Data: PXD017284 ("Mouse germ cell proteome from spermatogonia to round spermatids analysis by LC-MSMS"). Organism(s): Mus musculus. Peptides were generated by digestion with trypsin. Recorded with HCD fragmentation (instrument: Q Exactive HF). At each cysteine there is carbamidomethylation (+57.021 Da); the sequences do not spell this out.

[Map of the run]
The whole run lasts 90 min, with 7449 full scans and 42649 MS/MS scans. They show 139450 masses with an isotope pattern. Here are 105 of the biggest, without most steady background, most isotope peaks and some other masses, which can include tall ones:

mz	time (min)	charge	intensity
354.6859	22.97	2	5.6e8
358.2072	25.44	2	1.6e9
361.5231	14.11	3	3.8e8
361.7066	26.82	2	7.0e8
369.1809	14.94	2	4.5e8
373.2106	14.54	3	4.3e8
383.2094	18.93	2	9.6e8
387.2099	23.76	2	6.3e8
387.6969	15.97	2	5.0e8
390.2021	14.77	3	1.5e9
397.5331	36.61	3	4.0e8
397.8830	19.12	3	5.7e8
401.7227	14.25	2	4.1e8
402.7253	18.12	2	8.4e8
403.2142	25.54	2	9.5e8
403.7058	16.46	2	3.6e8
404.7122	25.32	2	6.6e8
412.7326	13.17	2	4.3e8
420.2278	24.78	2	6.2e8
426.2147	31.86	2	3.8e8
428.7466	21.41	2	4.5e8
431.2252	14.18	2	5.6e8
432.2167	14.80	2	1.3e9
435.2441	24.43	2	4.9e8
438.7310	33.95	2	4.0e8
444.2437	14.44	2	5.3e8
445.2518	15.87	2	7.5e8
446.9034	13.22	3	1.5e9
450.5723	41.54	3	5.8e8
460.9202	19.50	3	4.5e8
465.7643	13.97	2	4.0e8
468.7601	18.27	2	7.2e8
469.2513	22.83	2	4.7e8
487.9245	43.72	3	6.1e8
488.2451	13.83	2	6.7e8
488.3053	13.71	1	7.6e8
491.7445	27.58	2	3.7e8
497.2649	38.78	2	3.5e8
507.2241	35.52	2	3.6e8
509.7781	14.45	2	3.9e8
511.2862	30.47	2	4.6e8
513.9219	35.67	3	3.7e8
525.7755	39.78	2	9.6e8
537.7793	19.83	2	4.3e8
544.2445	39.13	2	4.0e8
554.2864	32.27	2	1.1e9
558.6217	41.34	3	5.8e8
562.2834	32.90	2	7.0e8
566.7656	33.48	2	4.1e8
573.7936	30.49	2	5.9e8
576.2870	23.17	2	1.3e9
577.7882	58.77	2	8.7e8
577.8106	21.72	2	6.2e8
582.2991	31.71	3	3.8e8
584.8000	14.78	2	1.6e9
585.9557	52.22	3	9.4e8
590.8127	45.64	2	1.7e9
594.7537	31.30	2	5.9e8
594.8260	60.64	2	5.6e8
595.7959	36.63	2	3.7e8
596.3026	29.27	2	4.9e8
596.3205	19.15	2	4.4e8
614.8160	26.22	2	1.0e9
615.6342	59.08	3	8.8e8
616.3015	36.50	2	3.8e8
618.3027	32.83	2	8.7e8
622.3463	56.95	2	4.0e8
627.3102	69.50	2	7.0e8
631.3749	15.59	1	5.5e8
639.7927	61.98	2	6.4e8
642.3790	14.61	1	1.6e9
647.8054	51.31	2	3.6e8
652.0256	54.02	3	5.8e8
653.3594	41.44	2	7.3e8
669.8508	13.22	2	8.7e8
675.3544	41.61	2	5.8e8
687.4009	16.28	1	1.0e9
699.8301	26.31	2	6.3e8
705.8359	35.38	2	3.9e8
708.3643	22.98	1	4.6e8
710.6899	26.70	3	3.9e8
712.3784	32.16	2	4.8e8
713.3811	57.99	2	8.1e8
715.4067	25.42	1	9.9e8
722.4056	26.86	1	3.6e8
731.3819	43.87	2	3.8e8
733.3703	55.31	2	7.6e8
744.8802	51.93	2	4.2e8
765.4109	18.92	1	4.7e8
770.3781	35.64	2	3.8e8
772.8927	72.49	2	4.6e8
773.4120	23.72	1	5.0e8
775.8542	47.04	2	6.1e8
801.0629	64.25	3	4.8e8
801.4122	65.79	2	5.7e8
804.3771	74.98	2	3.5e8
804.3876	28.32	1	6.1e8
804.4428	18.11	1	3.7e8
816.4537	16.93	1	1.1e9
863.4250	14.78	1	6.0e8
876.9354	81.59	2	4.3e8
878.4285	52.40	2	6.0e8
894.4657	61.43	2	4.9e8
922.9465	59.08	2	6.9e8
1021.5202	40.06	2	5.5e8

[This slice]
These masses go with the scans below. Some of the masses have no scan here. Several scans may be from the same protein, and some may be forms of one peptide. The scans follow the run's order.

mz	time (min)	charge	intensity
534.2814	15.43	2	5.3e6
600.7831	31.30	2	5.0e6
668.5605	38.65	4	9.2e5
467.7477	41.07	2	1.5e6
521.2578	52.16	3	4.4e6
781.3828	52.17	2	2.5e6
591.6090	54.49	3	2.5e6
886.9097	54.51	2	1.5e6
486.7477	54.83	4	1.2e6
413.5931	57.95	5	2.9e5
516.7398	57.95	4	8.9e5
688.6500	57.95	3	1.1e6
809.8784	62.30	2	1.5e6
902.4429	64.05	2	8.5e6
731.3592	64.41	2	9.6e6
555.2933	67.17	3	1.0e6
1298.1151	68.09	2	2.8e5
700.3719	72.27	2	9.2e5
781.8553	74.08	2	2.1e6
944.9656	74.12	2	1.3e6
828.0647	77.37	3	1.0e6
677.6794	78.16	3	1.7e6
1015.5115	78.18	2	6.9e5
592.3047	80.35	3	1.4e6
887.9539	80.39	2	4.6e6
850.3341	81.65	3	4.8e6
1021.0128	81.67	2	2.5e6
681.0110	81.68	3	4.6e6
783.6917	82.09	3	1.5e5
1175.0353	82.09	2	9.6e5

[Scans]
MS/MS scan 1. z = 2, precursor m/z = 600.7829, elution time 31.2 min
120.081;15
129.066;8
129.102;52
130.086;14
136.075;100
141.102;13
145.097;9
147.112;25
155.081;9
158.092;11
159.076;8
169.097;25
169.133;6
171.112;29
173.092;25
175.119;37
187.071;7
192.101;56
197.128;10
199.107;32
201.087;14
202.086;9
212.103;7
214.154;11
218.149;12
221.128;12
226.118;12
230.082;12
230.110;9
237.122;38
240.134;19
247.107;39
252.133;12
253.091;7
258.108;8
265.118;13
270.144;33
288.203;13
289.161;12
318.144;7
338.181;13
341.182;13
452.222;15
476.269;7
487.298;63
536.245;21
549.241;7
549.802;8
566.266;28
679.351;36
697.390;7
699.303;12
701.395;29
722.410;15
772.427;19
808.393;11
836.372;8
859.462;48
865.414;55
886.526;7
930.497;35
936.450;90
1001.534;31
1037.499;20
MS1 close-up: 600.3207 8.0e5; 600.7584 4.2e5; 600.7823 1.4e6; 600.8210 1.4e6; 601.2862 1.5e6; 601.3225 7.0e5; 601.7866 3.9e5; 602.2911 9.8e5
Assignments:
| m/z | ion |
|---|---|
| 175.12 | y1 |
| 289.16 | y3 |
| 452.22 | y4 |
| 566.27 | y5 |
| 679.35 | y6 |
| 808.39 | y7 |
| 865.41 | y8 |
| 936.45 | y9 |
| 1037.50 | y10 |
| 265.12 | b2 |
| 158.09 | y1-NH3 |
| 549.24 | y5-NH3 |
| 247.11 | b2-H2O |
| 318.14 | b3-H2O |
| 237.12 | a2 |
| 258.11 | internal-AGE |
| 136.08 | imm(Y) |
Likeliest peptide: YTAGEINYGGR (secure)
Protein: Dynein axonemal heavy chain 1 (Dnah1, E9Q8T7)

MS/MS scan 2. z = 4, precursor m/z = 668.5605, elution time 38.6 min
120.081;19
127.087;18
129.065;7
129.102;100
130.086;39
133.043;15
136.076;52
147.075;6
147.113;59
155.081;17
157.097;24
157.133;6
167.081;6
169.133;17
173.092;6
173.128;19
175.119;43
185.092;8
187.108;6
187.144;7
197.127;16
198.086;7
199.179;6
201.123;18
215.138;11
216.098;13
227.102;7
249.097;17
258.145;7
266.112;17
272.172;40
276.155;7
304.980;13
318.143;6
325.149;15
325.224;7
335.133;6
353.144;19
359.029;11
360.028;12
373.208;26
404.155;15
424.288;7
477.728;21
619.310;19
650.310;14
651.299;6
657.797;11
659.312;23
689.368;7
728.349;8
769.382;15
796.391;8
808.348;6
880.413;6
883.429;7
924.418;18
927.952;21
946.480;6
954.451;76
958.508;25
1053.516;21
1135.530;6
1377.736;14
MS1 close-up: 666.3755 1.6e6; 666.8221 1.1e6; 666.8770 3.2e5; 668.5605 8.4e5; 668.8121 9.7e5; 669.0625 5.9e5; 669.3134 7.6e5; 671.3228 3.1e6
Assignments:
| m/z | ion |
|---|---|
| 147.11 | y1 |
| 276.16 | y2 |
| 728.35 | y6 |
| 954.45 | y8 |
| 477.73 | y8++ |
| 1053.52 | y9 |
| 1377.74 | y12 |
| 689.37 | y12++ |
| 769.38 | y13++ |
| 927.95 | y16++ |
| 129.10 | y1-H2O |
| 130.09 | y1-NH3 |
| 258.15 | y2-H2O |
| 266.11 | b3-H2O |
| 353.14 | b4-H2O |
| 318.14 | internal-PGY |
| 325.22 | internal-PVK |
| 424.29 | internal-PVKV |
| 133.04 | imm(C(cam)) |
| 136.08 | imm(Y) |
Likeliest peptide: EGPSSSSQGPGYCPVKVPESHDLEK (probable)
Protein: Dynein axonemal heavy chain 1 (Dnah1, E9Q8T7)

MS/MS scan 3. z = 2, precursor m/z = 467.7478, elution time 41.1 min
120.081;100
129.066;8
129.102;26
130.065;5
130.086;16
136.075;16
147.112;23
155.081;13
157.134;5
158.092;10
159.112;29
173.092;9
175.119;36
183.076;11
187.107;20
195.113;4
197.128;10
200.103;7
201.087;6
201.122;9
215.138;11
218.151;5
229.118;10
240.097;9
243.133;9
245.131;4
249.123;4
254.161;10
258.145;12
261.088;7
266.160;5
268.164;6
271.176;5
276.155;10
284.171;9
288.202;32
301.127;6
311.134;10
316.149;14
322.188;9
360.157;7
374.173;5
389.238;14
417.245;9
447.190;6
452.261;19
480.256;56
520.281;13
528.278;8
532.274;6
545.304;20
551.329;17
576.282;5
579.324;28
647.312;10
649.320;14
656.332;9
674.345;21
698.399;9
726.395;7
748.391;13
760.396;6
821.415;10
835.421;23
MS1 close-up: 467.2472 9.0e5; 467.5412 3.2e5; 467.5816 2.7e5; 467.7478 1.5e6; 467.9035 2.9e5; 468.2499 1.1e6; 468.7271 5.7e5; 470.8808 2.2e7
Assignments:
| m/z | ion |
|---|---|
| 147.11 | y1 |
| 276.16 | y2 |
| 389.24 | y3 |
| 520.28 | y4 |
| 649.32 | y5 |
| 748.39 | y6 |
| 835.42 | y7 |
| 187.11 | b2 |
| 129.10 | y1-H2O |
| 130.09 | y1-NH3 |
| 258.15 | y2-H2O |
| 268.16 | b3-H2O |
| 159.11 | a2 |
| 316.15 | internal-SVE |
| 360.16 | internal-VEM |
| 374.17 | internal-EML |
| 447.19 | internal-SVEM |
Likeliest peptide: VSVEMLEK (secure)
Protein: Protein diaphanous homolog 3 (Diaph3, Q9Z207)

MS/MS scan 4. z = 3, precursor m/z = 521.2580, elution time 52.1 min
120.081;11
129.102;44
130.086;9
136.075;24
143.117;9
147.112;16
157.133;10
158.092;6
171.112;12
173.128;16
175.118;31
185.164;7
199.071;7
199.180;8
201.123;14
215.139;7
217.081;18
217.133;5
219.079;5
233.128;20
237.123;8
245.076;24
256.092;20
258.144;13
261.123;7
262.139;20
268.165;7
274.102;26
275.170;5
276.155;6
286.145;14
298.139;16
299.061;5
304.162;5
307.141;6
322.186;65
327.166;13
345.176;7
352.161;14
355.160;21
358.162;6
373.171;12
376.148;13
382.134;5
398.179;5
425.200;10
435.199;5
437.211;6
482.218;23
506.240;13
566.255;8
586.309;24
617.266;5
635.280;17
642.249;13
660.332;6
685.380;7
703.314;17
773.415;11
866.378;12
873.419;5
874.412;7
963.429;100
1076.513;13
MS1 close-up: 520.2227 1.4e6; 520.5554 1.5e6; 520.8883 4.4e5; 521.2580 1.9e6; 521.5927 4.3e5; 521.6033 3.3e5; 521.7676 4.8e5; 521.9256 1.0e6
Assignments:
| m/z | ion |
|---|---|
| 175.12 | y1 |
| 322.19 | y2 |
| 437.21 | y3 |
| 566.26 | y4 |
| 703.31 | y5 |
| 352.16 | y5++ |
| 866.38 | y6 |
| 963.43 | y7 |
| 482.22 | y7++ |
| 1076.51 | y8 |
| 171.11 | b2 |
| 158.09 | y1-NH3 |
| 143.12 | a2 |
| 258.14 | a3 |
| 173.13 | internal-TV-CO |
| 199.07 | internal-DT-H2O |
| 201.12 | internal-TV |
| 217.08 | internal-DT |
| 233.13 | internal-PY-CO |
| 245.08 | internal-ED |
| 256.09 | internal-GDT-H2O |
| 261.12 | internal-PY |
| 274.10 | internal-GDT |
| 373.17 | internal-GDTV |
| 382.13 | internal-HED |
| 398.18 | internal-PYH |
| 642.25 | internal-PYHED |
| 120.08 | imm(F) |
| 136.08 | imm(Y) |
Likeliest peptide: LGDTVIPYHEDFR (secure)
Protein: Dynein axonemal heavy chain 1 (Dnah1, E9Q8T7)

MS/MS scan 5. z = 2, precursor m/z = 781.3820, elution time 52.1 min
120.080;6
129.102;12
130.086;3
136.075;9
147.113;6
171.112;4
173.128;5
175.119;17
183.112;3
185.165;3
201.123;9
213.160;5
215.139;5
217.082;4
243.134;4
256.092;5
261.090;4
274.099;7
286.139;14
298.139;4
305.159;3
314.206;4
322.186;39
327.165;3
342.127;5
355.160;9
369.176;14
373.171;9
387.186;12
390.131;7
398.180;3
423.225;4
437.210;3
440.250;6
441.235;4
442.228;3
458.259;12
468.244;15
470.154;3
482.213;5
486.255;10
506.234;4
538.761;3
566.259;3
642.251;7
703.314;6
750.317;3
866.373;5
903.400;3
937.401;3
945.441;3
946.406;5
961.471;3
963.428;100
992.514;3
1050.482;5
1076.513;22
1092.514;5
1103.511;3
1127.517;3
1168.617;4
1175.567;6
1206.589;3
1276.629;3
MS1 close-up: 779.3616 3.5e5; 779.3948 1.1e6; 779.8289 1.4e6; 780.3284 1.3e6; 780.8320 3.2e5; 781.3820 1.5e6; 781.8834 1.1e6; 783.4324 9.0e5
Same neutral mass as scan 4, at another charge and at about the same time. Shared peaks include scan 4's y1, y2, y3, y4, y5, y6, y7 and y8.
Assignments:
| m/z | ion |
|---|---|
| 175.12 | y1 |
| 322.19 | y2 |
| 437.21 | y3 |
| 566.26 | y4 |
| 703.31 | y5 |
| 866.37 | y6 |
| 963.43 | y7 |
| 1076.51 | y8 |
| 538.76 | y8++ |
| 1276.63 | y10 |
| 171.11 | b2 |
| 286.14 | b3 |
| 387.19 | b4 |
| 486.26 | b5 |
| 305.16 | y2-NH3 |
| 946.41 | y7-NH3 |
| 369.18 | b4-H2O |
| 468.24 | b5-H2O |
| 458.26 | a5 |
| 173.13 | internal-TV-CO |
| 183.11 | internal-TV-H2O |
| 185.17 | internal-VI-CO |
| 201.12 | internal-TV |
| 213.16 | internal-VI |
| 217.08 | internal-DT |
| 314.21 | internal-TVI |
| 373.17 | internal-GDTV |
| 398.18 | internal-PYH |
| 642.25 | internal-PYHED |
| 120.08 | imm(F) |
| 136.08 | imm(Y) |
Likeliest peptide: LGDTVIPYHEDFR (secure)
Protein: Dynein axonemal heavy chain 1 (Dnah1, E9Q8T7)

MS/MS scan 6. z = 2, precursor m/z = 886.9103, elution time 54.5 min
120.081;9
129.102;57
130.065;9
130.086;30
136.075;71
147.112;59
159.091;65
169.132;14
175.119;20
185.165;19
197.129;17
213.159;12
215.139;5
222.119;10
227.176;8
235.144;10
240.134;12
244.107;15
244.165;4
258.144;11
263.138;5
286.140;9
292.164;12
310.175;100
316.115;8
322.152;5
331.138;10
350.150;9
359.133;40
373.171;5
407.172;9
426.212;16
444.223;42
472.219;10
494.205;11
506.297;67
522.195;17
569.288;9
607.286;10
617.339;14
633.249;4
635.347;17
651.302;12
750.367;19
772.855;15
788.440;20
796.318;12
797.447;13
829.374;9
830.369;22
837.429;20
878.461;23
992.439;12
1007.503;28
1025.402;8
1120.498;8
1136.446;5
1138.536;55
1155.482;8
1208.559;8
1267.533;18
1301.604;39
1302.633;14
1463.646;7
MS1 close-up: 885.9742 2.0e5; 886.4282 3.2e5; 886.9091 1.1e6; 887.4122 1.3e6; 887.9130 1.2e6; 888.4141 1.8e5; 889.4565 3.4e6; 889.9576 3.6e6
Assignments:
| m/z | ion |
|---|---|
| 147.11 | y1 |
| 310.18 | y2 |
| 506.30 | y4 |
| 750.37 | y6 |
| 878.46 | y7 |
| 1007.50 | y8 |
| 1138.54 | y9 |
| 1301.60 | y10 |
| 651.30 | y10++ |
| 772.86 | y12++ |
| 830.37 | y13++ |
| 286.14 | b3 |
| 472.22 | b4 |
| 1267.53 | b10 |
| 1463.65 | b12 |
| 129.10 | y1-H2O |
| 130.09 | y1-NH3 |
| 292.16 | y2-H2O |
| 258.14 | a3 |
| 444.22 | a4 |
| 169.13 | internal-PV-CO |
| 197.13 | internal-PV |
| 235.14 | internal-VY-CO |
| 244.11 | internal-GW |
| 263.14 | internal-VY |
| 322.15 | internal-WY-CO |
| 350.15 | internal-WY |
| 359.13 | internal-N[+0.9840]GW |
| 373.17 | internal-EKD |
| 407.17 | internal-GWY |
| 522.20 | internal-N[+0.9840]GWY |
| 136.08 | imm(Y) |
| 159.09 | imm(W) |
Likeliest peptide: LN[+0.9840]GWYMEKDEPVYK (secure)
Protein: Proteasome adapter and scaffold protein ECM29 (Ecpas, Q6PDI5)

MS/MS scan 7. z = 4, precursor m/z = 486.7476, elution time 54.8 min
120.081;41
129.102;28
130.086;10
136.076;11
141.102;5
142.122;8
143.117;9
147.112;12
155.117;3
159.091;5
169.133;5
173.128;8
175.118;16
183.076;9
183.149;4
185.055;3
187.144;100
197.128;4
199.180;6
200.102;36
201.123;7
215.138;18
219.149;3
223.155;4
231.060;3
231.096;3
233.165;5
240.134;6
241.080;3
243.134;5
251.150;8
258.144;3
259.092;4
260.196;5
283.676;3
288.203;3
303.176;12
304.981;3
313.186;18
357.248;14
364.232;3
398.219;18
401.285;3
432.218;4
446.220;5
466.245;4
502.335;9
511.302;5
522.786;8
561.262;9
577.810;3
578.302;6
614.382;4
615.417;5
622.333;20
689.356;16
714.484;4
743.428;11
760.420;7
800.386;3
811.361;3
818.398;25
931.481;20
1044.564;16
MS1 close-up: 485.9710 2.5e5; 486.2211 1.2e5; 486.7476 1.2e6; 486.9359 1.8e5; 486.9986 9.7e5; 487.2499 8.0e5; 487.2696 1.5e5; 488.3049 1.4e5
Assignments:
| m/z | ion |
|---|---|
| 147.11 | y1 |
| 260.20 | y2 |
| 357.25 | y3 |
| 614.38 | y5 |
| 743.43 | y6 |
| 398.22 | b3 |
| 511.30 | b4 |
| 129.10 | y1-H2O |
| 130.09 | y1-NH3 |
| 578.30 | y10-H2O++ |
| 233.17 | a2 |
| 120.08 | imm(F) |
Likeliest peptide: FLHIMEDDSIEEKPLK (probable)
Protein: Lysine-specific demethylase 5A (Kdm5a, Q3UXZ9)
Another precursor seems to contribute: TIAQLIEKEEQR (3+), giving y1 175.12, b2 215.14, y2 303.18, y3 432.22, y4 561.26, y5 689.36, y6 818.40, y7 931.48, y8 1044.56

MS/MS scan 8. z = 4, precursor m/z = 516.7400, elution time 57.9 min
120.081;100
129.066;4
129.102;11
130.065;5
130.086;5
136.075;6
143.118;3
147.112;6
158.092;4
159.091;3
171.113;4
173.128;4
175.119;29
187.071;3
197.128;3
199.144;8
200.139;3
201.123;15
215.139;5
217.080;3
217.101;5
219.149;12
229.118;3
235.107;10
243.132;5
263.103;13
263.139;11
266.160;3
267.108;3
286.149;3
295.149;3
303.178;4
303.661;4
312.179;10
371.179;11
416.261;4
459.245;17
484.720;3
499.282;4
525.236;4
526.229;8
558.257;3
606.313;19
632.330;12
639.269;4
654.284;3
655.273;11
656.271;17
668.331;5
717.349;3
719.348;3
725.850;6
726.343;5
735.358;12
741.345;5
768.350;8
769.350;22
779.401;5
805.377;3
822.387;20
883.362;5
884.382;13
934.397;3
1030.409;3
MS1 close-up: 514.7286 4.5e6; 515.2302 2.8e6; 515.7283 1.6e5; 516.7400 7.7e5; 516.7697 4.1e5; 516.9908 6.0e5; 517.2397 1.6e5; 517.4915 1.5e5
Assignments:
| m/z | ion |
|---|---|
| 175.12 | y1 |
| 312.18 | y2 |
| 459.25 | y3 |
| 606.31 | y4 |
| 303.66 | y4++ |
| 735.36 | y5 |
| 822.39 | y6 |
| 158.09 | y1-NH3 |
| 295.15 | y2-NH3 |
| 717.35 | y5-H2O |
| 219.15 | a2 |
| 173.13 | internal-LS-CO |
| 201.12 | internal-LS |
| 217.08 | internal-SE |
| 229.12 | internal-DL |
| 235.11 | internal-FD-CO |
| 263.10 | internal-FD |
| 266.16 | internal-HK |
| 267.11 | internal-EH |
| 120.08 | imm(F) |
Likeliest peptide: VFDEHKEEDLSEFFHR (probable)
Protein: Protein diaphanous homolog 3 (Diaph3, Q9Z207)

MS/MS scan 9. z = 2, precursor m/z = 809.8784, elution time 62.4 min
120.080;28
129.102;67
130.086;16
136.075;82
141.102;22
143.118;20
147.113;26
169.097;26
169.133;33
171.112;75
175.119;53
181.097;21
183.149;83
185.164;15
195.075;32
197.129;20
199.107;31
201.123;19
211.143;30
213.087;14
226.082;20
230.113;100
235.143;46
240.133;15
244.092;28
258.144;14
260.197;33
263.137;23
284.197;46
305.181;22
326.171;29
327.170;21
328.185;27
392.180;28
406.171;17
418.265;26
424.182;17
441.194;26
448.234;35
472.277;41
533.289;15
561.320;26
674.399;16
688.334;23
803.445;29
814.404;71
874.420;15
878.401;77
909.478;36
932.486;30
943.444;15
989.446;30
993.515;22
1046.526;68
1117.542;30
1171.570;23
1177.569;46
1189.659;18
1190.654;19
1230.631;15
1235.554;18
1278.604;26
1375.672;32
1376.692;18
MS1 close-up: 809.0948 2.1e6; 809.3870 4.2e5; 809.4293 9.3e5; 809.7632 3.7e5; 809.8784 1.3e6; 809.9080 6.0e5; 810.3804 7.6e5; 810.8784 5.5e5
Assignments:
| m/z | ion |
|---|---|
| 175.12 | y1 |
| 448.23 | y3 |
| 561.32 | y4 |
| 674.40 | y5 |
| 803.45 | y6 |
| 932.49 | y7 |
| 1046.53 | y8 |
| 1177.57 | y9 |
| 1278.60 | y10 |
| 1375.67 | y11 |
| 688.33 | y11++ |
| 244.09 | b2 |
| 226.08 | b2-H2O |
| 424.18 | b4-H2O |
Likeliest peptide: ENPTMNEELICLR (secure)
Protein: Dynein axonemal heavy chain 1 (Dnah1, E9Q8T7)
Another precursor seems to contribute: VTGMLKDVEDDLQR (2+), giving b2 201.12, b3 258.14, y7 874.42, y8 989.45, y9 1117.54, y10 1230.63

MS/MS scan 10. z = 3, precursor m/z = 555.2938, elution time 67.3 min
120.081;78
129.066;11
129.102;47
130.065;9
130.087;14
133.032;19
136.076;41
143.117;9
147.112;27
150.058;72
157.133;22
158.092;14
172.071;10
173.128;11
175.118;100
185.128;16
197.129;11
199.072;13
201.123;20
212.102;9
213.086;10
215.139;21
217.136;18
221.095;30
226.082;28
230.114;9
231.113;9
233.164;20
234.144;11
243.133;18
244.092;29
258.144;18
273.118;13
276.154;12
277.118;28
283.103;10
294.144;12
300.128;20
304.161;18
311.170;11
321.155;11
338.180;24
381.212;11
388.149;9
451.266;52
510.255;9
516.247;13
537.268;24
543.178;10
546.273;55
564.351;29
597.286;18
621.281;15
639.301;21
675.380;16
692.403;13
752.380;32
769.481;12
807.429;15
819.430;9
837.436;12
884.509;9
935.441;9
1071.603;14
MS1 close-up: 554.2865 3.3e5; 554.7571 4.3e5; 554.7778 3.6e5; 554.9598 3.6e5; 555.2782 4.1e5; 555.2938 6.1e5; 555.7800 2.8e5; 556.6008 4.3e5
Assignments:
| m/z | ion |
|---|---|
| 175.12 | y1 |
| 338.18 | y2 |
| 451.27 | y3 |
| 564.35 | y4 |
| 692.40 | y5 |
| 807.43 | y6 |
| 158.09 | y1-NH3 |
| 321.16 | y2-NH3 |
| 675.38 | y5-NH3 |
| 597.29 | b5-NH3 |
| 230.11 | a2 |
| 136.08 | imm(Y) |
Likeliest peptide: QELKDIEDQILYR with an M+1 precursor (secure)
Protein: Dynein axonemal heavy chain 1 (Dnah1, E9Q8T7)

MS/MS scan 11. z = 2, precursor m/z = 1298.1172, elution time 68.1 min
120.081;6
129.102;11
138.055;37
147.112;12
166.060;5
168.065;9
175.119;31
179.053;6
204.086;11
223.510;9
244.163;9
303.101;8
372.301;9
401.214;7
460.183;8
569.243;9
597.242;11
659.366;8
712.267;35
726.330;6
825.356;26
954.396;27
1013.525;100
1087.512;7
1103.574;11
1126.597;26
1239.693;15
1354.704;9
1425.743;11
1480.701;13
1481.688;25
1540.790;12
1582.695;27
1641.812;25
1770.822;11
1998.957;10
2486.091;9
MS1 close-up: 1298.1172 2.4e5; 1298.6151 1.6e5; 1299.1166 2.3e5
Assignments:
| m/z | ion |
|---|---|
| 175.12 | y1 |
| 659.37 | y5 |
| 1013.53 | y8 |
| 1126.60 | y9 |
| 1239.69 | y10 |
| 1354.70 | y11 |
| 1425.74 | y12 |
| 1540.79 | y13 |
| 1641.81 | y14 |
| 1998.96 | y17 |
| 460.18 | b4 |
| 597.24 | b5 |
| 712.27 | b6 |
| 825.36 | b7 |
| 954.40 | b8 |
| 1582.70 | b14 |
| 569.24 | a5 |
| 726.33 | internal-PEQEEI |
Likeliest peptide: MAEQHDLETDADLLPEQEEIIR (secure)
Protein: Proteasome adapter and scaffold protein ECM29 (Ecpas, Q6PDI5)

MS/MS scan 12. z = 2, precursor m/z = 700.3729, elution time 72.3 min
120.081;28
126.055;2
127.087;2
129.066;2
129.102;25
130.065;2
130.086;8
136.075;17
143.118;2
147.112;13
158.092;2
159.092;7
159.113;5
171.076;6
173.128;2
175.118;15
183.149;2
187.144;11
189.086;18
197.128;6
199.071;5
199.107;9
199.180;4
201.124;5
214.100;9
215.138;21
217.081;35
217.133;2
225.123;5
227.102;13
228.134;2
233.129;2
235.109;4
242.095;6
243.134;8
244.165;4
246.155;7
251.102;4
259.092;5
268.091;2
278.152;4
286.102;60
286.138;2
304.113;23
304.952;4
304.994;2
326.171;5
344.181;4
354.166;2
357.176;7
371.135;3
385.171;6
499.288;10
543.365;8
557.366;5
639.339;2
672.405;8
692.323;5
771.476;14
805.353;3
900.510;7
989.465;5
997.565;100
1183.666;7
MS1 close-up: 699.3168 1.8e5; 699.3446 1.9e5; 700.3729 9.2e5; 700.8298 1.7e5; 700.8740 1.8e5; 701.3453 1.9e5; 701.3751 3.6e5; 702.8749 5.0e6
Assignments:
| m/z | ion |
|---|---|
| 175.12 | y1 |
| 246.16 | y2 |
| 543.37 | y5 |
| 672.41 | y6 |
| 771.48 | y7 |
| 900.51 | y8 |
| 997.57 | y9 |
| 499.29 | y9++ |
| 1183.67 | y11 |
| 217.08 | b2 |
| 304.11 | b3 |
| 158.09 | y1-NH3 |
| 199.07 | b2-H2O |
| 286.10 | b3-H2O |
| 385.17 | b4-H2O |
| 189.09 | a2 |
| 197.13 | internal-VP |
| 199.11 | internal-PE-CO |
| 227.10 | internal-PE |
| 326.17 | internal-VPE |
Likeliest peptide: SESVPEVEALLAR (secure)
Protein: Protein diaphanous homolog 3 (Diaph3, Q9Z207)

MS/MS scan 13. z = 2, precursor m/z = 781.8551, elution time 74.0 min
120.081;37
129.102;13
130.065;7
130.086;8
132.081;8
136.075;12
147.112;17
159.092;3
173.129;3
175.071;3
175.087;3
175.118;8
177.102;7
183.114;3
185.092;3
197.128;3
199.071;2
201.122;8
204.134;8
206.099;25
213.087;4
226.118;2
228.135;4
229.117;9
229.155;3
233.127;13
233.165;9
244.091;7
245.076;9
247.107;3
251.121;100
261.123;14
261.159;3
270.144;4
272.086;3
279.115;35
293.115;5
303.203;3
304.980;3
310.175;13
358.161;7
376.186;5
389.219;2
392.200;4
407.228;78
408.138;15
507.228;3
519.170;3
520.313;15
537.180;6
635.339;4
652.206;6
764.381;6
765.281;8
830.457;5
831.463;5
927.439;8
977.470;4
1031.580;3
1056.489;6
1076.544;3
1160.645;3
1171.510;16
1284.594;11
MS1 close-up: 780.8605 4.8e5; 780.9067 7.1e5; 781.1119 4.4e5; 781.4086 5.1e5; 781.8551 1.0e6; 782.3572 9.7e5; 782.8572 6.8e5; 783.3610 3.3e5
Assignments:
| m/z | ion |
|---|---|
| 147.11 | y1 |
| 310.18 | y2 |
| 407.23 | y3 |
| 520.31 | y4 |
| 635.34 | y5 |
| 764.38 | y6 |
| 927.44 | y7 |
| 1056.49 | y8 |
| 1171.51 | y9 |
| 1284.59 | y10 |
| 279.12 | b2 |
| 392.20 | b3 |
| 507.23 | b4 |
| 129.10 | y1-H2O |
| 130.09 | y1-NH3 |
| 389.22 | y3-H2O |
| 251.12 | a2 |
| 201.12 | internal-LD-CO |
| 229.12 | internal-LD |
| 233.13 | internal-PY-CO |
| 233.17 | internal-FL-CO |
| 245.08 | internal-DE |
| 261.12 | internal-PY |
| 261.16 | internal-FL |
| 293.12 | internal-EY |
| 358.16 | internal-LDE |
| 376.19 | internal-FLD |
| 408.14 | internal-DEY |
| 537.18 | internal-DEYE |
| 120.08 | imm(F) |
| 136.08 | imm(Y) |
Likeliest peptide: MFLDEYEDIPYK (secure)
Protein: Dynein axonemal heavy chain 1 (Dnah1, E9Q8T7)

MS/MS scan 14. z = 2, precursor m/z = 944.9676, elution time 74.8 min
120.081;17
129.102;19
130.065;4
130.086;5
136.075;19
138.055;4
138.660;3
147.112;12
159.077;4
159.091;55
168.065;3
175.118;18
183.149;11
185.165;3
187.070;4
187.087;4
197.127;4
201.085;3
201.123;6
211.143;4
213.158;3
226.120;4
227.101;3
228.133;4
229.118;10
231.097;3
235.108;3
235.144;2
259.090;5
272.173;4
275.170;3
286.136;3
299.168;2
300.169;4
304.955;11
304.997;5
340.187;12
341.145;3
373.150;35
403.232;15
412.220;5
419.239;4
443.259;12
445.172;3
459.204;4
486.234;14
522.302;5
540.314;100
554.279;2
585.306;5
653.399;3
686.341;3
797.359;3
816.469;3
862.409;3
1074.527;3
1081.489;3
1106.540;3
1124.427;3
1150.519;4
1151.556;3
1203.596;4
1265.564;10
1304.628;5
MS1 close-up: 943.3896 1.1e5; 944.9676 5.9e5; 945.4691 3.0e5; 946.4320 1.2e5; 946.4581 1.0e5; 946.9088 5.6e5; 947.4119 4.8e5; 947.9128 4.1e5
Assignments:
| m/z | ion |
|---|---|
| 147.11 | y1 |
| 275.17 | y3 |
| 443.26 | y5 |
| 540.31 | y6 |
| 653.40 | y7 |
| 816.47 | y8 |
| 1074.53 | y10 |
| 1203.60 | y11 |
| 1304.63 | y12 |
| 187.07 | b2 |
| 373.15 | b3 |
| 486.23 | b4 |
| 585.31 | b5 |
| 686.34 | b6 |
| 129.10 | y1-H2O |
| 130.09 | y1-NH3 |
| 201.12 | y2-NH3 |
| 159.08 | a2 |
| 183.15 | internal-IP-CO |
| 185.17 | internal-LV-CO |
| 211.14 | internal-IP |
| 213.16 | internal-LV |
| 226.12 | internal-PAG |
| 231.10 | internal-TE |
| 259.09 | internal-EE |
| 272.17 | internal-WL-CO |
| 300.17 | internal-WL |
| 459.20 | internal-VTEE |
| 136.08 | imm(Y) |
| 159.09 | imm(W) |
Likeliest peptide: DAWLVTEEEYIPPAGAK (secure)
Protein: Proteasome adapter and scaffold protein ECM29 (Ecpas, Q6PDI5)

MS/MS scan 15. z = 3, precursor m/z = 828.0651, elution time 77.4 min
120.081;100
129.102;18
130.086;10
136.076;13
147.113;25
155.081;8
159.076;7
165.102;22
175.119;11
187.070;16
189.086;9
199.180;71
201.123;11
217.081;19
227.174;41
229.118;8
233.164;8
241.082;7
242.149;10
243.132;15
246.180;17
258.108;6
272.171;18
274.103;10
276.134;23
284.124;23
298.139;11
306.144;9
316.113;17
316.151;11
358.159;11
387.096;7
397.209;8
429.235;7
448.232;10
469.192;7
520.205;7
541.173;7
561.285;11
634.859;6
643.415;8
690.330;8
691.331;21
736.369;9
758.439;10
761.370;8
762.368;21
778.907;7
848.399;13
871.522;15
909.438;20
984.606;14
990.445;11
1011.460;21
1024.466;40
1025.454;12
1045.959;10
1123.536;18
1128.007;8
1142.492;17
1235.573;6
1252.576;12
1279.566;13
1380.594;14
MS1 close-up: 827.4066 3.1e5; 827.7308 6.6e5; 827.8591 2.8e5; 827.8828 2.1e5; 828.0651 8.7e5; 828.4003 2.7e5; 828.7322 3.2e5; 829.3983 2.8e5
Assignments:
| m/z | ion |
|---|---|
| 147.11 | y1 |
| 246.18 | y2 |
| 561.29 | y5 |
| 690.33 | y6 |
| 761.37 | y7 |
| 848.40 | y8 |
| 1011.46 | y9 |
| 1142.49 | y10 |
| 1279.57 | y11 |
| 1380.59 | y12 |
| 990.45 | y17++ |
| 1128.01 | y19++ |
| 227.17 | b2 |
| 129.10 | y1-H2O |
| 130.09 | y1-NH3 |
| 1045.96 | y18-NH3++ |
| 199.18 | a2 |
| 159.08 | internal-SA |
| 187.07 | internal-EG |
| 201.12 | internal-DL-CO |
| 229.12 | internal-DL |
| 243.13 | internal-LE |
| 258.11 | internal-QE |
| 276.13 | internal-FQ |
| 316.11 | internal-EGE |
| 358.16 | internal-EDL |
| 520.21 | internal-FQED |
| 120.08 | imm(F) |
| 136.08 | imm(Y) |
| 691.33 | y6 isotope |
| 762.37 | y7 isotope |
Likeliest peptide: LLFQEDLEITHMYSAEGEEVK with an M+1 precursor (secure)
Protein: Dynein axonemal heavy chain 1 (Dnah1, E9Q8T7)

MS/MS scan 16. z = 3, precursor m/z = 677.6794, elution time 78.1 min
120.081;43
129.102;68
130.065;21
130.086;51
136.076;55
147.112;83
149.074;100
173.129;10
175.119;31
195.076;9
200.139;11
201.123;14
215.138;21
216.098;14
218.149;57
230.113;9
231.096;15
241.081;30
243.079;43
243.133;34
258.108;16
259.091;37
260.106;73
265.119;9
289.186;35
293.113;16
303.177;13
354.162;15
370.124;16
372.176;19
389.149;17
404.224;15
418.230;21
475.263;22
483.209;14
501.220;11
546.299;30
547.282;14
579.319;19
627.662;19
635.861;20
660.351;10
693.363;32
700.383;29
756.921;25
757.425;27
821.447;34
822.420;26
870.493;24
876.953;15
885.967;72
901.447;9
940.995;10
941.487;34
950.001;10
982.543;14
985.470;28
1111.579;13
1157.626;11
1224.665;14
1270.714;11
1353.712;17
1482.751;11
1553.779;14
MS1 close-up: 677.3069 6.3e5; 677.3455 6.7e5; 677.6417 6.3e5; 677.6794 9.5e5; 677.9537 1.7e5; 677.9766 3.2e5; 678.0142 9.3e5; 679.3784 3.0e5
Assignments:
| m/z | ion |
|---|---|
| 147.11 | y1 |
| 218.15 | y2 |
| 289.19 | y3 |
| 418.23 | y4 |
| 660.35 | y6 |
| 870.49 | y8 |
| 1157.63 | y10 |
| 579.32 | y10++ |
| 1270.71 | y11 |
| 635.86 | y11++ |
| 700.38 | y12++ |
| 756.92 | y13++ |
| 821.45 | y14++ |
| 885.97 | y15++ |
| 950.00 | y16++ |
| 260.11 | b2 |
| 389.15 | b3 |
| 129.10 | y1-H2O |
| 130.09 | y1-NH3 |
| 200.14 | y2-H2O |
| 201.12 | y2-NH3 |
| 876.95 | y15-H2O++ |
| 941.00 | y16-H2O++ |
| 941.49 | y16-NH3++ |
| 243.08 | b2-NH3 |
| 215.14 | internal-EL-CO |
| 230.11 | internal-QE-CO |
| 231.10 | internal-EE-CO |
| 241.08 | internal-EE-H2O |
| 243.13 | internal-EL |
| 258.11 | internal-QE |
| 259.09 | internal-EE |
| 354.16 | internal-EEL-H2O |
| 372.18 | internal-EEL |
| 501.22 | internal-EELE |
| 757.43 | y13++ isotope |
Likeliest peptide: MQEELEIMRPLLEEAAK with an M+1 precursor (secure)
Protein: Dynein axonemal heavy chain 1 (Dnah1, E9Q8T7)

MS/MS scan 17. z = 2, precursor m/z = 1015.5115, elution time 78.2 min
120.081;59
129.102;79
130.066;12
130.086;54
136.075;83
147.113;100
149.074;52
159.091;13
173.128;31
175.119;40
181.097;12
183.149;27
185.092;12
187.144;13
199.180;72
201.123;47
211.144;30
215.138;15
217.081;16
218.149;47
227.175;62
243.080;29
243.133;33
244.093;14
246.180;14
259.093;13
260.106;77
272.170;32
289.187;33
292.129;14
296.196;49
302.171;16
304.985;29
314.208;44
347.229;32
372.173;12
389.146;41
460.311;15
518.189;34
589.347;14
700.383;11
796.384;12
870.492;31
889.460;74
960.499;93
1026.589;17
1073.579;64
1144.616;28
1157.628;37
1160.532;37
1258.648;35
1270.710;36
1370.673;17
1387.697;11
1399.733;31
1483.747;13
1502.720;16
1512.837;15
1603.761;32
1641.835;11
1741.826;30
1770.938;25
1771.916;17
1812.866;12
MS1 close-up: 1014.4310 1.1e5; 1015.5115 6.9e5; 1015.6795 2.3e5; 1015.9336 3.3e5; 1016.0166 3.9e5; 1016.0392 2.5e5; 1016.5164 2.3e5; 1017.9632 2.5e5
Assignments:
| m/z | ion |
|---|---|
| 147.11 | y1 |
| 218.15 | y2 |
| 289.19 | y3 |
| 870.49 | y8 |
| 1026.59 | y9 |
| 1157.63 | y10 |
| 1270.71 | y11 |
| 1399.73 | y12 |
| 700.38 | y12++ |
| 1512.84 | y13 |
| 1770.94 | y15 |
| 260.11 | b2 |
| 389.15 | b3 |
| 518.19 | b4 |
| 1160.53 | b9 |
| 1370.67 | b11 |
| 1483.75 | b12 |
| 1741.83 | b14 |
| 1812.87 | b15 |
| 129.10 | y1-H2O |
| 130.09 | y1-NH3 |
| 201.12 | y2-NH3 |
| 243.08 | b2-NH3 |
| 372.17 | internal-EEL |
Likeliest peptide: MQEELEIMRPLLEEAAK (secure)
Protein: Dynein axonemal heavy chain 1 (Dnah1, E9Q8T7)
Another precursor seems to contribute: LISLTDENALAGNEELTVK (2+), giving b2 227.18, y2 246.18, b3 314.21, y3 347.23, y4 460.31, y8 889.46, y9 960.50, y10 1073.58, y11 1144.62, y13 1387.70, y14 1502.72

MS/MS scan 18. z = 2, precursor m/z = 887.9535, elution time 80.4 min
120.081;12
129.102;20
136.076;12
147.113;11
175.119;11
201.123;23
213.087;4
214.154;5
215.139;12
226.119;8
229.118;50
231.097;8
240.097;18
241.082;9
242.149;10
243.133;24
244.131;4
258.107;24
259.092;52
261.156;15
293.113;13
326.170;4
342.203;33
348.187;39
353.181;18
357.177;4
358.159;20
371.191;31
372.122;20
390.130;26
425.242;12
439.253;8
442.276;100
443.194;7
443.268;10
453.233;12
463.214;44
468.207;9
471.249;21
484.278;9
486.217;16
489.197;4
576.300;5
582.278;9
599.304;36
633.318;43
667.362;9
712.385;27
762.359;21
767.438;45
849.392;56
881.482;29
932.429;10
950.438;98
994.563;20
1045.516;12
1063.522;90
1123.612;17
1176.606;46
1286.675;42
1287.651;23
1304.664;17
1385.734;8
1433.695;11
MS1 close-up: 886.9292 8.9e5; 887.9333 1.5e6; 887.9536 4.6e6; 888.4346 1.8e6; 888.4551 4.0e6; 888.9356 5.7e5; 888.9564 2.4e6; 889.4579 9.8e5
Assignments:
| m/z | ion |
|---|---|
| 147.11 | y1 |
| 261.16 | y2 |
| 348.19 | y3 |
| 463.21 | y4 |
| 576.30 | y5 |
| 633.32 | y6 |
| 762.36 | y7 |
| 849.39 | y8 |
| 950.44 | y9 |
| 1063.52 | y10 |
| 1176.61 | y11 |
| 1304.66 | y12 |
| 1433.70 | y13 |
| 229.12 | b2 |
| 342.20 | b3 |
| 471.25 | b4 |
| 599.30 | b5 |
| 712.39 | b6 |
| 129.10 | y1-H2O |
| 244.13 | y2-NH3 |
| 932.43 | y9-H2O |
| 1045.52 | y10-H2O |
| 1287.65 | y12-NH3 |
| 453.23 | b4-H2O |
| 582.28 | b5-NH3 |
| 201.12 | a2 |
| 214.15 | internal-QL-CO |
| 215.14 | internal-LT |
| 240.10 | internal-EQ-H2O |
| 242.15 | internal-QL |
| 243.13 | internal-IE |
| 258.11 | internal-EQ |
| 353.18 | internal-IEQ-H2O |
| 358.16 | internal-DIE |
| 371.19 | internal-IEQ |
| 484.28 | internal-IEQL |
| 486.22 | internal-DIEQ |
Likeliest peptide: LDIEQLLTSEGIDSNK (secure)
Protein: Dynein axonemal heavy chain 1 (Dnah1, E9Q8T7)

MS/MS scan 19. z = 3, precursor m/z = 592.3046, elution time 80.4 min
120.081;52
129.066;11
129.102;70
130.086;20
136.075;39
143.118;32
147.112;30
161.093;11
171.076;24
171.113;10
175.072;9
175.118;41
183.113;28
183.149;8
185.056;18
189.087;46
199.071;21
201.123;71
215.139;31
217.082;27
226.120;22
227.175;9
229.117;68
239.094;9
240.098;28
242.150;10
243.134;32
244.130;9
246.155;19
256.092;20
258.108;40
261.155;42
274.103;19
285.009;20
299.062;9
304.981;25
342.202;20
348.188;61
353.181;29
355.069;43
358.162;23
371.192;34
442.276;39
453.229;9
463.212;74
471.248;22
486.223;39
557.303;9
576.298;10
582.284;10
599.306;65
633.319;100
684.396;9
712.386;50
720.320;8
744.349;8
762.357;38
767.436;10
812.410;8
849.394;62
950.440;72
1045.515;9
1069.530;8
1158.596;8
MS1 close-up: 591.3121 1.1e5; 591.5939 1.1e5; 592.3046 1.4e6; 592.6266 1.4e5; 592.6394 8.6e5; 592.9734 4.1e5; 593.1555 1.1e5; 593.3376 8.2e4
The same neutral mass as scan 18, at another charge and at about the same time. The peaks in common include that scan's y2, y3, y4, y5, y6, y7, y8 and y9.
Assignments:
| m/z | ion |
|---|---|
| 147.11 | y1 |
| 261.16 | y2 |
| 348.19 | y3 |
| 463.21 | y4 |
| 576.30 | y5 |
| 633.32 | y6 |
| 762.36 | y7 |
| 849.39 | y8 |
| 950.44 | y9 |
| 229.12 | b2 |
| 342.20 | b3 |
| 471.25 | b4 |
| 599.31 | b5 |
| 712.39 | b6 |
| 129.10 | y1-H2O |
| 130.09 | y1-NH3 |
| 244.13 | y2-NH3 |
| 744.35 | y7-H2O |
| 1045.52 | y10-H2O |
| 1158.60 | y11-H2O |
| 453.23 | b4-H2O |
| 201.12 | a2 |
| 684.40 | a6 |
| 143.12 | internal-GI-CO |
| 161.09 | internal-TS-CO |
| 171.08 | internal-TS-H2O |
| 171.11 | internal-GI |
| 189.09 | internal-TS |
| 199.07 | internal-SE-H2O |
| 215.14 | internal-LT |
| 217.08 | internal-SE |
| 227.18 | internal-LL |
| 240.10 | internal-EQ-H2O |
| 242.15 | internal-QL |
| 243.13 | internal-IE |
| 256.09 | internal-SEG-H2O |
| 258.11 | internal-EQ |
| 274.10 | internal-SEG |
| 353.18 | internal-IEQ-H2O |
| 358.16 | internal-DIE |
| 371.19 | internal-IEQ |
Likeliest peptide: LDIEQLLTSEGIDSNK (secure)
Protein: Dynein axonemal heavy chain 1 (Dnah1, E9Q8T7)

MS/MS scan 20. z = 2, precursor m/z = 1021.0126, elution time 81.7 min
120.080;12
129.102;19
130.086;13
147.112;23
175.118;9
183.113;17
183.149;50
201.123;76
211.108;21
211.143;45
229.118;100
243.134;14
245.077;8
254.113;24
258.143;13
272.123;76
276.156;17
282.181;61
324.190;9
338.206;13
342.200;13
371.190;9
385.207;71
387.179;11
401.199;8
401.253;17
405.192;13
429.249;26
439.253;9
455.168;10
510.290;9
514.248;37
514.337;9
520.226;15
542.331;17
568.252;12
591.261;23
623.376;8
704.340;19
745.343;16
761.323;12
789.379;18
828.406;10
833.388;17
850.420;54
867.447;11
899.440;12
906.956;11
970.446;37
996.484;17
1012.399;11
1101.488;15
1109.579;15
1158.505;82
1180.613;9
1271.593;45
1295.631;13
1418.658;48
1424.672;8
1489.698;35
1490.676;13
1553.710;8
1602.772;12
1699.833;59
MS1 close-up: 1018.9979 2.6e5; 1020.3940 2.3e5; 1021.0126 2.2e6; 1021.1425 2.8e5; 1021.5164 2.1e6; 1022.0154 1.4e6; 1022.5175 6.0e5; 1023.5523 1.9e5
Assignments:
| m/z | ion |
|---|---|
| 147.11 | y1 |
| 276.16 | y2 |
| 405.19 | y3 |
| 520.23 | y4 |
| 591.26 | y5 |
| 704.34 | y6 |
| 833.39 | y7 |
| 970.45 | y8 |
| 1101.49 | y9 |
| 1158.51 | y10 |
| 1271.59 | y11 |
| 1418.66 | y12 |
| 1489.70 | y13 |
| 745.34 | y13++ |
| 1602.77 | y14 |
| 1699.83 | y15 |
| 850.42 | y15++ |
| 906.96 | y16++ |
| 229.12 | b2 |
| 342.20 | b3 |
| 439.25 | b4 |
| 623.38 | b6 |
| 129.10 | y1-H2O |
| 130.09 | y1-NH3 |
| 258.14 | y2-H2O |
| 211.11 | b2-H2O |
| 324.19 | b3-H2O |
| 201.12 | a2 |
| 183.15 | internal-LP-CO |
| 211.14 | internal-LP |
| 243.13 | internal-EI |
| 245.08 | internal-DE |
| 282.18 | internal-PLA |
| 429.25 | internal-PLAF |
| 455.17 | internal-GMHE |
| 542.33 | internal-PLAFL |
| 120.08 | imm(F) |
Likeliest peptide: EVLPLAFLGMHEIADEEK (secure)
Protein: Proteasome adapter and scaffold protein ECM29 (Ecpas, Q6PDI5)

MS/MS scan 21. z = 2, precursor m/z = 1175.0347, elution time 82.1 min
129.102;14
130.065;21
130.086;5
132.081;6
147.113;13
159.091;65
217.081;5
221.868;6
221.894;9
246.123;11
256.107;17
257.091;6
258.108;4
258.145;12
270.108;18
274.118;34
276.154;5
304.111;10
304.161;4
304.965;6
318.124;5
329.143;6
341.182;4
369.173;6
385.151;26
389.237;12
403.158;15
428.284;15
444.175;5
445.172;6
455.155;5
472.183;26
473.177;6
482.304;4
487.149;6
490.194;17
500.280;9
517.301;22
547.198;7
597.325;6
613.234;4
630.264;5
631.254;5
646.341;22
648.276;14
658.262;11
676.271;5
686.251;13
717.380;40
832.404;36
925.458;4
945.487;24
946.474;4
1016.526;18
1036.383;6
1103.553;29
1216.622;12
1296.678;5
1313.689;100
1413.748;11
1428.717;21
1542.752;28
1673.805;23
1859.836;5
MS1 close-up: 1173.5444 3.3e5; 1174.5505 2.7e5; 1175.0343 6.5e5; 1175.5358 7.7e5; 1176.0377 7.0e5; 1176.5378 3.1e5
Assignments:
| m/z | ion |
|---|---|
| 147.11 | y1 |
| 276.15 | y2 |
| 389.24 | y3 |
| 517.30 | y4 |
| 646.34 | y5 |
| 717.38 | y6 |
| 832.40 | y7 |
| 945.49 | y8 |
| 1016.53 | y9 |
| 1103.55 | y10 |
| 1216.62 | y11 |
| 1313.69 | y12 |
| 1428.72 | y13 |
| 1542.75 | y14 |
| 1673.81 | y15 |
| 274.12 | b2 |
| 403.16 | b3 |
| 490.19 | b4 |
| 676.27 | b5 |
| 1036.38 | b8 |
| 129.10 | y1-H2O |
| 130.09 | y1-NH3 |
| 258.15 | y2-H2O |
| 1296.68 | y12-NH3 |
| 256.11 | b2-H2O |
| 385.15 | b3-H2O |
| 472.18 | b4-H2O |
| 658.26 | b5-H2O |
| 246.12 | a2 |
| 648.28 | a5 |
| 217.08 | internal-SE |
| 258.11 | internal-EQ |
| 304.11 | internal-SES |
| 318.12 | internal-WM |
| 329.14 | internal-AEQ |
| 444.18 | internal-DAEQ |
| 547.20 | internal-WMND |
| 597.33 | internal-PLSAID |
| 159.09 | imm(W) |
Likeliest peptide: WSESWMNDPLSAIDAEQLEK (secure)
Protein: Dynein axonemal heavy chain 1 (Dnah1, E9Q8T7)

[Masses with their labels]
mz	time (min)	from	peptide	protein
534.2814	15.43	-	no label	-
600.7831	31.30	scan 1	YTAGEINYGGR	Dnah1
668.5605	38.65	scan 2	EGPSSSSQGPGYCPVKVPESHDLEK	Dnah1
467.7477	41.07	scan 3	VSVEMLEK	Diaph3
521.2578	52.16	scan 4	LGDTVIPYHEDFR	Dnah1
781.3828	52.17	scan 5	LGDTVIPYHEDFR	Dnah1
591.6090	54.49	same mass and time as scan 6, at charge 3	LN[+0.9840]GWYMEKDEPVYK	Ecpas
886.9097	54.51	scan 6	LN[+0.9840]GWYMEKDEPVYK	Ecpas
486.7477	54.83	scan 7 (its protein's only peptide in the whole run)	FLHIMEDDSIEEKPLK	Kdm5a (rests on one peptide)
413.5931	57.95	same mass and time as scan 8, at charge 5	VFDEHKEEDLSEFFHR	Diaph3
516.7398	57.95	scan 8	VFDEHKEEDLSEFFHR	Diaph3
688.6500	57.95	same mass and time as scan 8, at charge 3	VFDEHKEEDLSEFFHR	Diaph3
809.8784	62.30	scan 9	ENPTMNEELICLR	Dnah1
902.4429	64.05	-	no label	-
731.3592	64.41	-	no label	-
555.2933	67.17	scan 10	QELKDIEDQILYR with an M+1 precursor	Dnah1
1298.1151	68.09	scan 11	MAEQHDLETDADLLPEQEEIIR	Ecpas
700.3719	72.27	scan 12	SESVPEVEALLAR	Diaph3
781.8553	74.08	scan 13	MFLDEYEDIPYK	Dnah1
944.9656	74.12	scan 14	DAWLVTEEEYIPPAGAK	Ecpas
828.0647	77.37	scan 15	LLFQEDLEITHMYSAEGEEVK with an M+1 precursor	Dnah1
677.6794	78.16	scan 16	MQEELEIMRPLLEEAAK with an M+1 precursor	Dnah1
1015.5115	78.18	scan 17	MQEELEIMRPLLEEAAK	Dnah1
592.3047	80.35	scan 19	LDIEQLLTSEGIDSNK	Dnah1
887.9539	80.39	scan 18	LDIEQLLTSEGIDSNK	Dnah1
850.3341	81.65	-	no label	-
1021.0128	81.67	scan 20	EVLPLAFLGMHEIADEEK	Ecpas
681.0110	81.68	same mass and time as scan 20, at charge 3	EVLPLAFLGMHEIADEEK	Ecpas
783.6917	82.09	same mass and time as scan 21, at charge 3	WSESWMNDPLSAIDAEQLEK	Dnah1
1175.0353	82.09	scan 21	WSESWMNDPLSAIDAEQLEK	Dnah1

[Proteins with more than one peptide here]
- Scans 1, 2, 4, 5, 9, 10, 13, 15, 16, 17, 18, 19 and 21: 10 peptides of Dynein axonemal heavy chain 1 (Dnah1, E9Q8T7). These scans cover residues 7-31, 187-202, 1021-1040, 1348-1368, 1756-1768, 2834-2850, 3294-3306, 3370-3382, 3844-3855 and 3859-3869 of its 4250 residues.
- Scans 3, 8 and 12: 3 peptides of Protein diaphanous homolog 3 (Diaph3, Q9Z207). These scans cover residues 370-385, 892-899 and 1155-1167 of its 1171 residues.
- Scans 6, 11, 14 and 20: 4 peptides of Proteasome adapter and scaffold protein ECM29 (Ecpas, Q6PDI5). These scans cover residues 766-787, 913-929, 1438-1451 and 1475-1492 of its 1840 residues.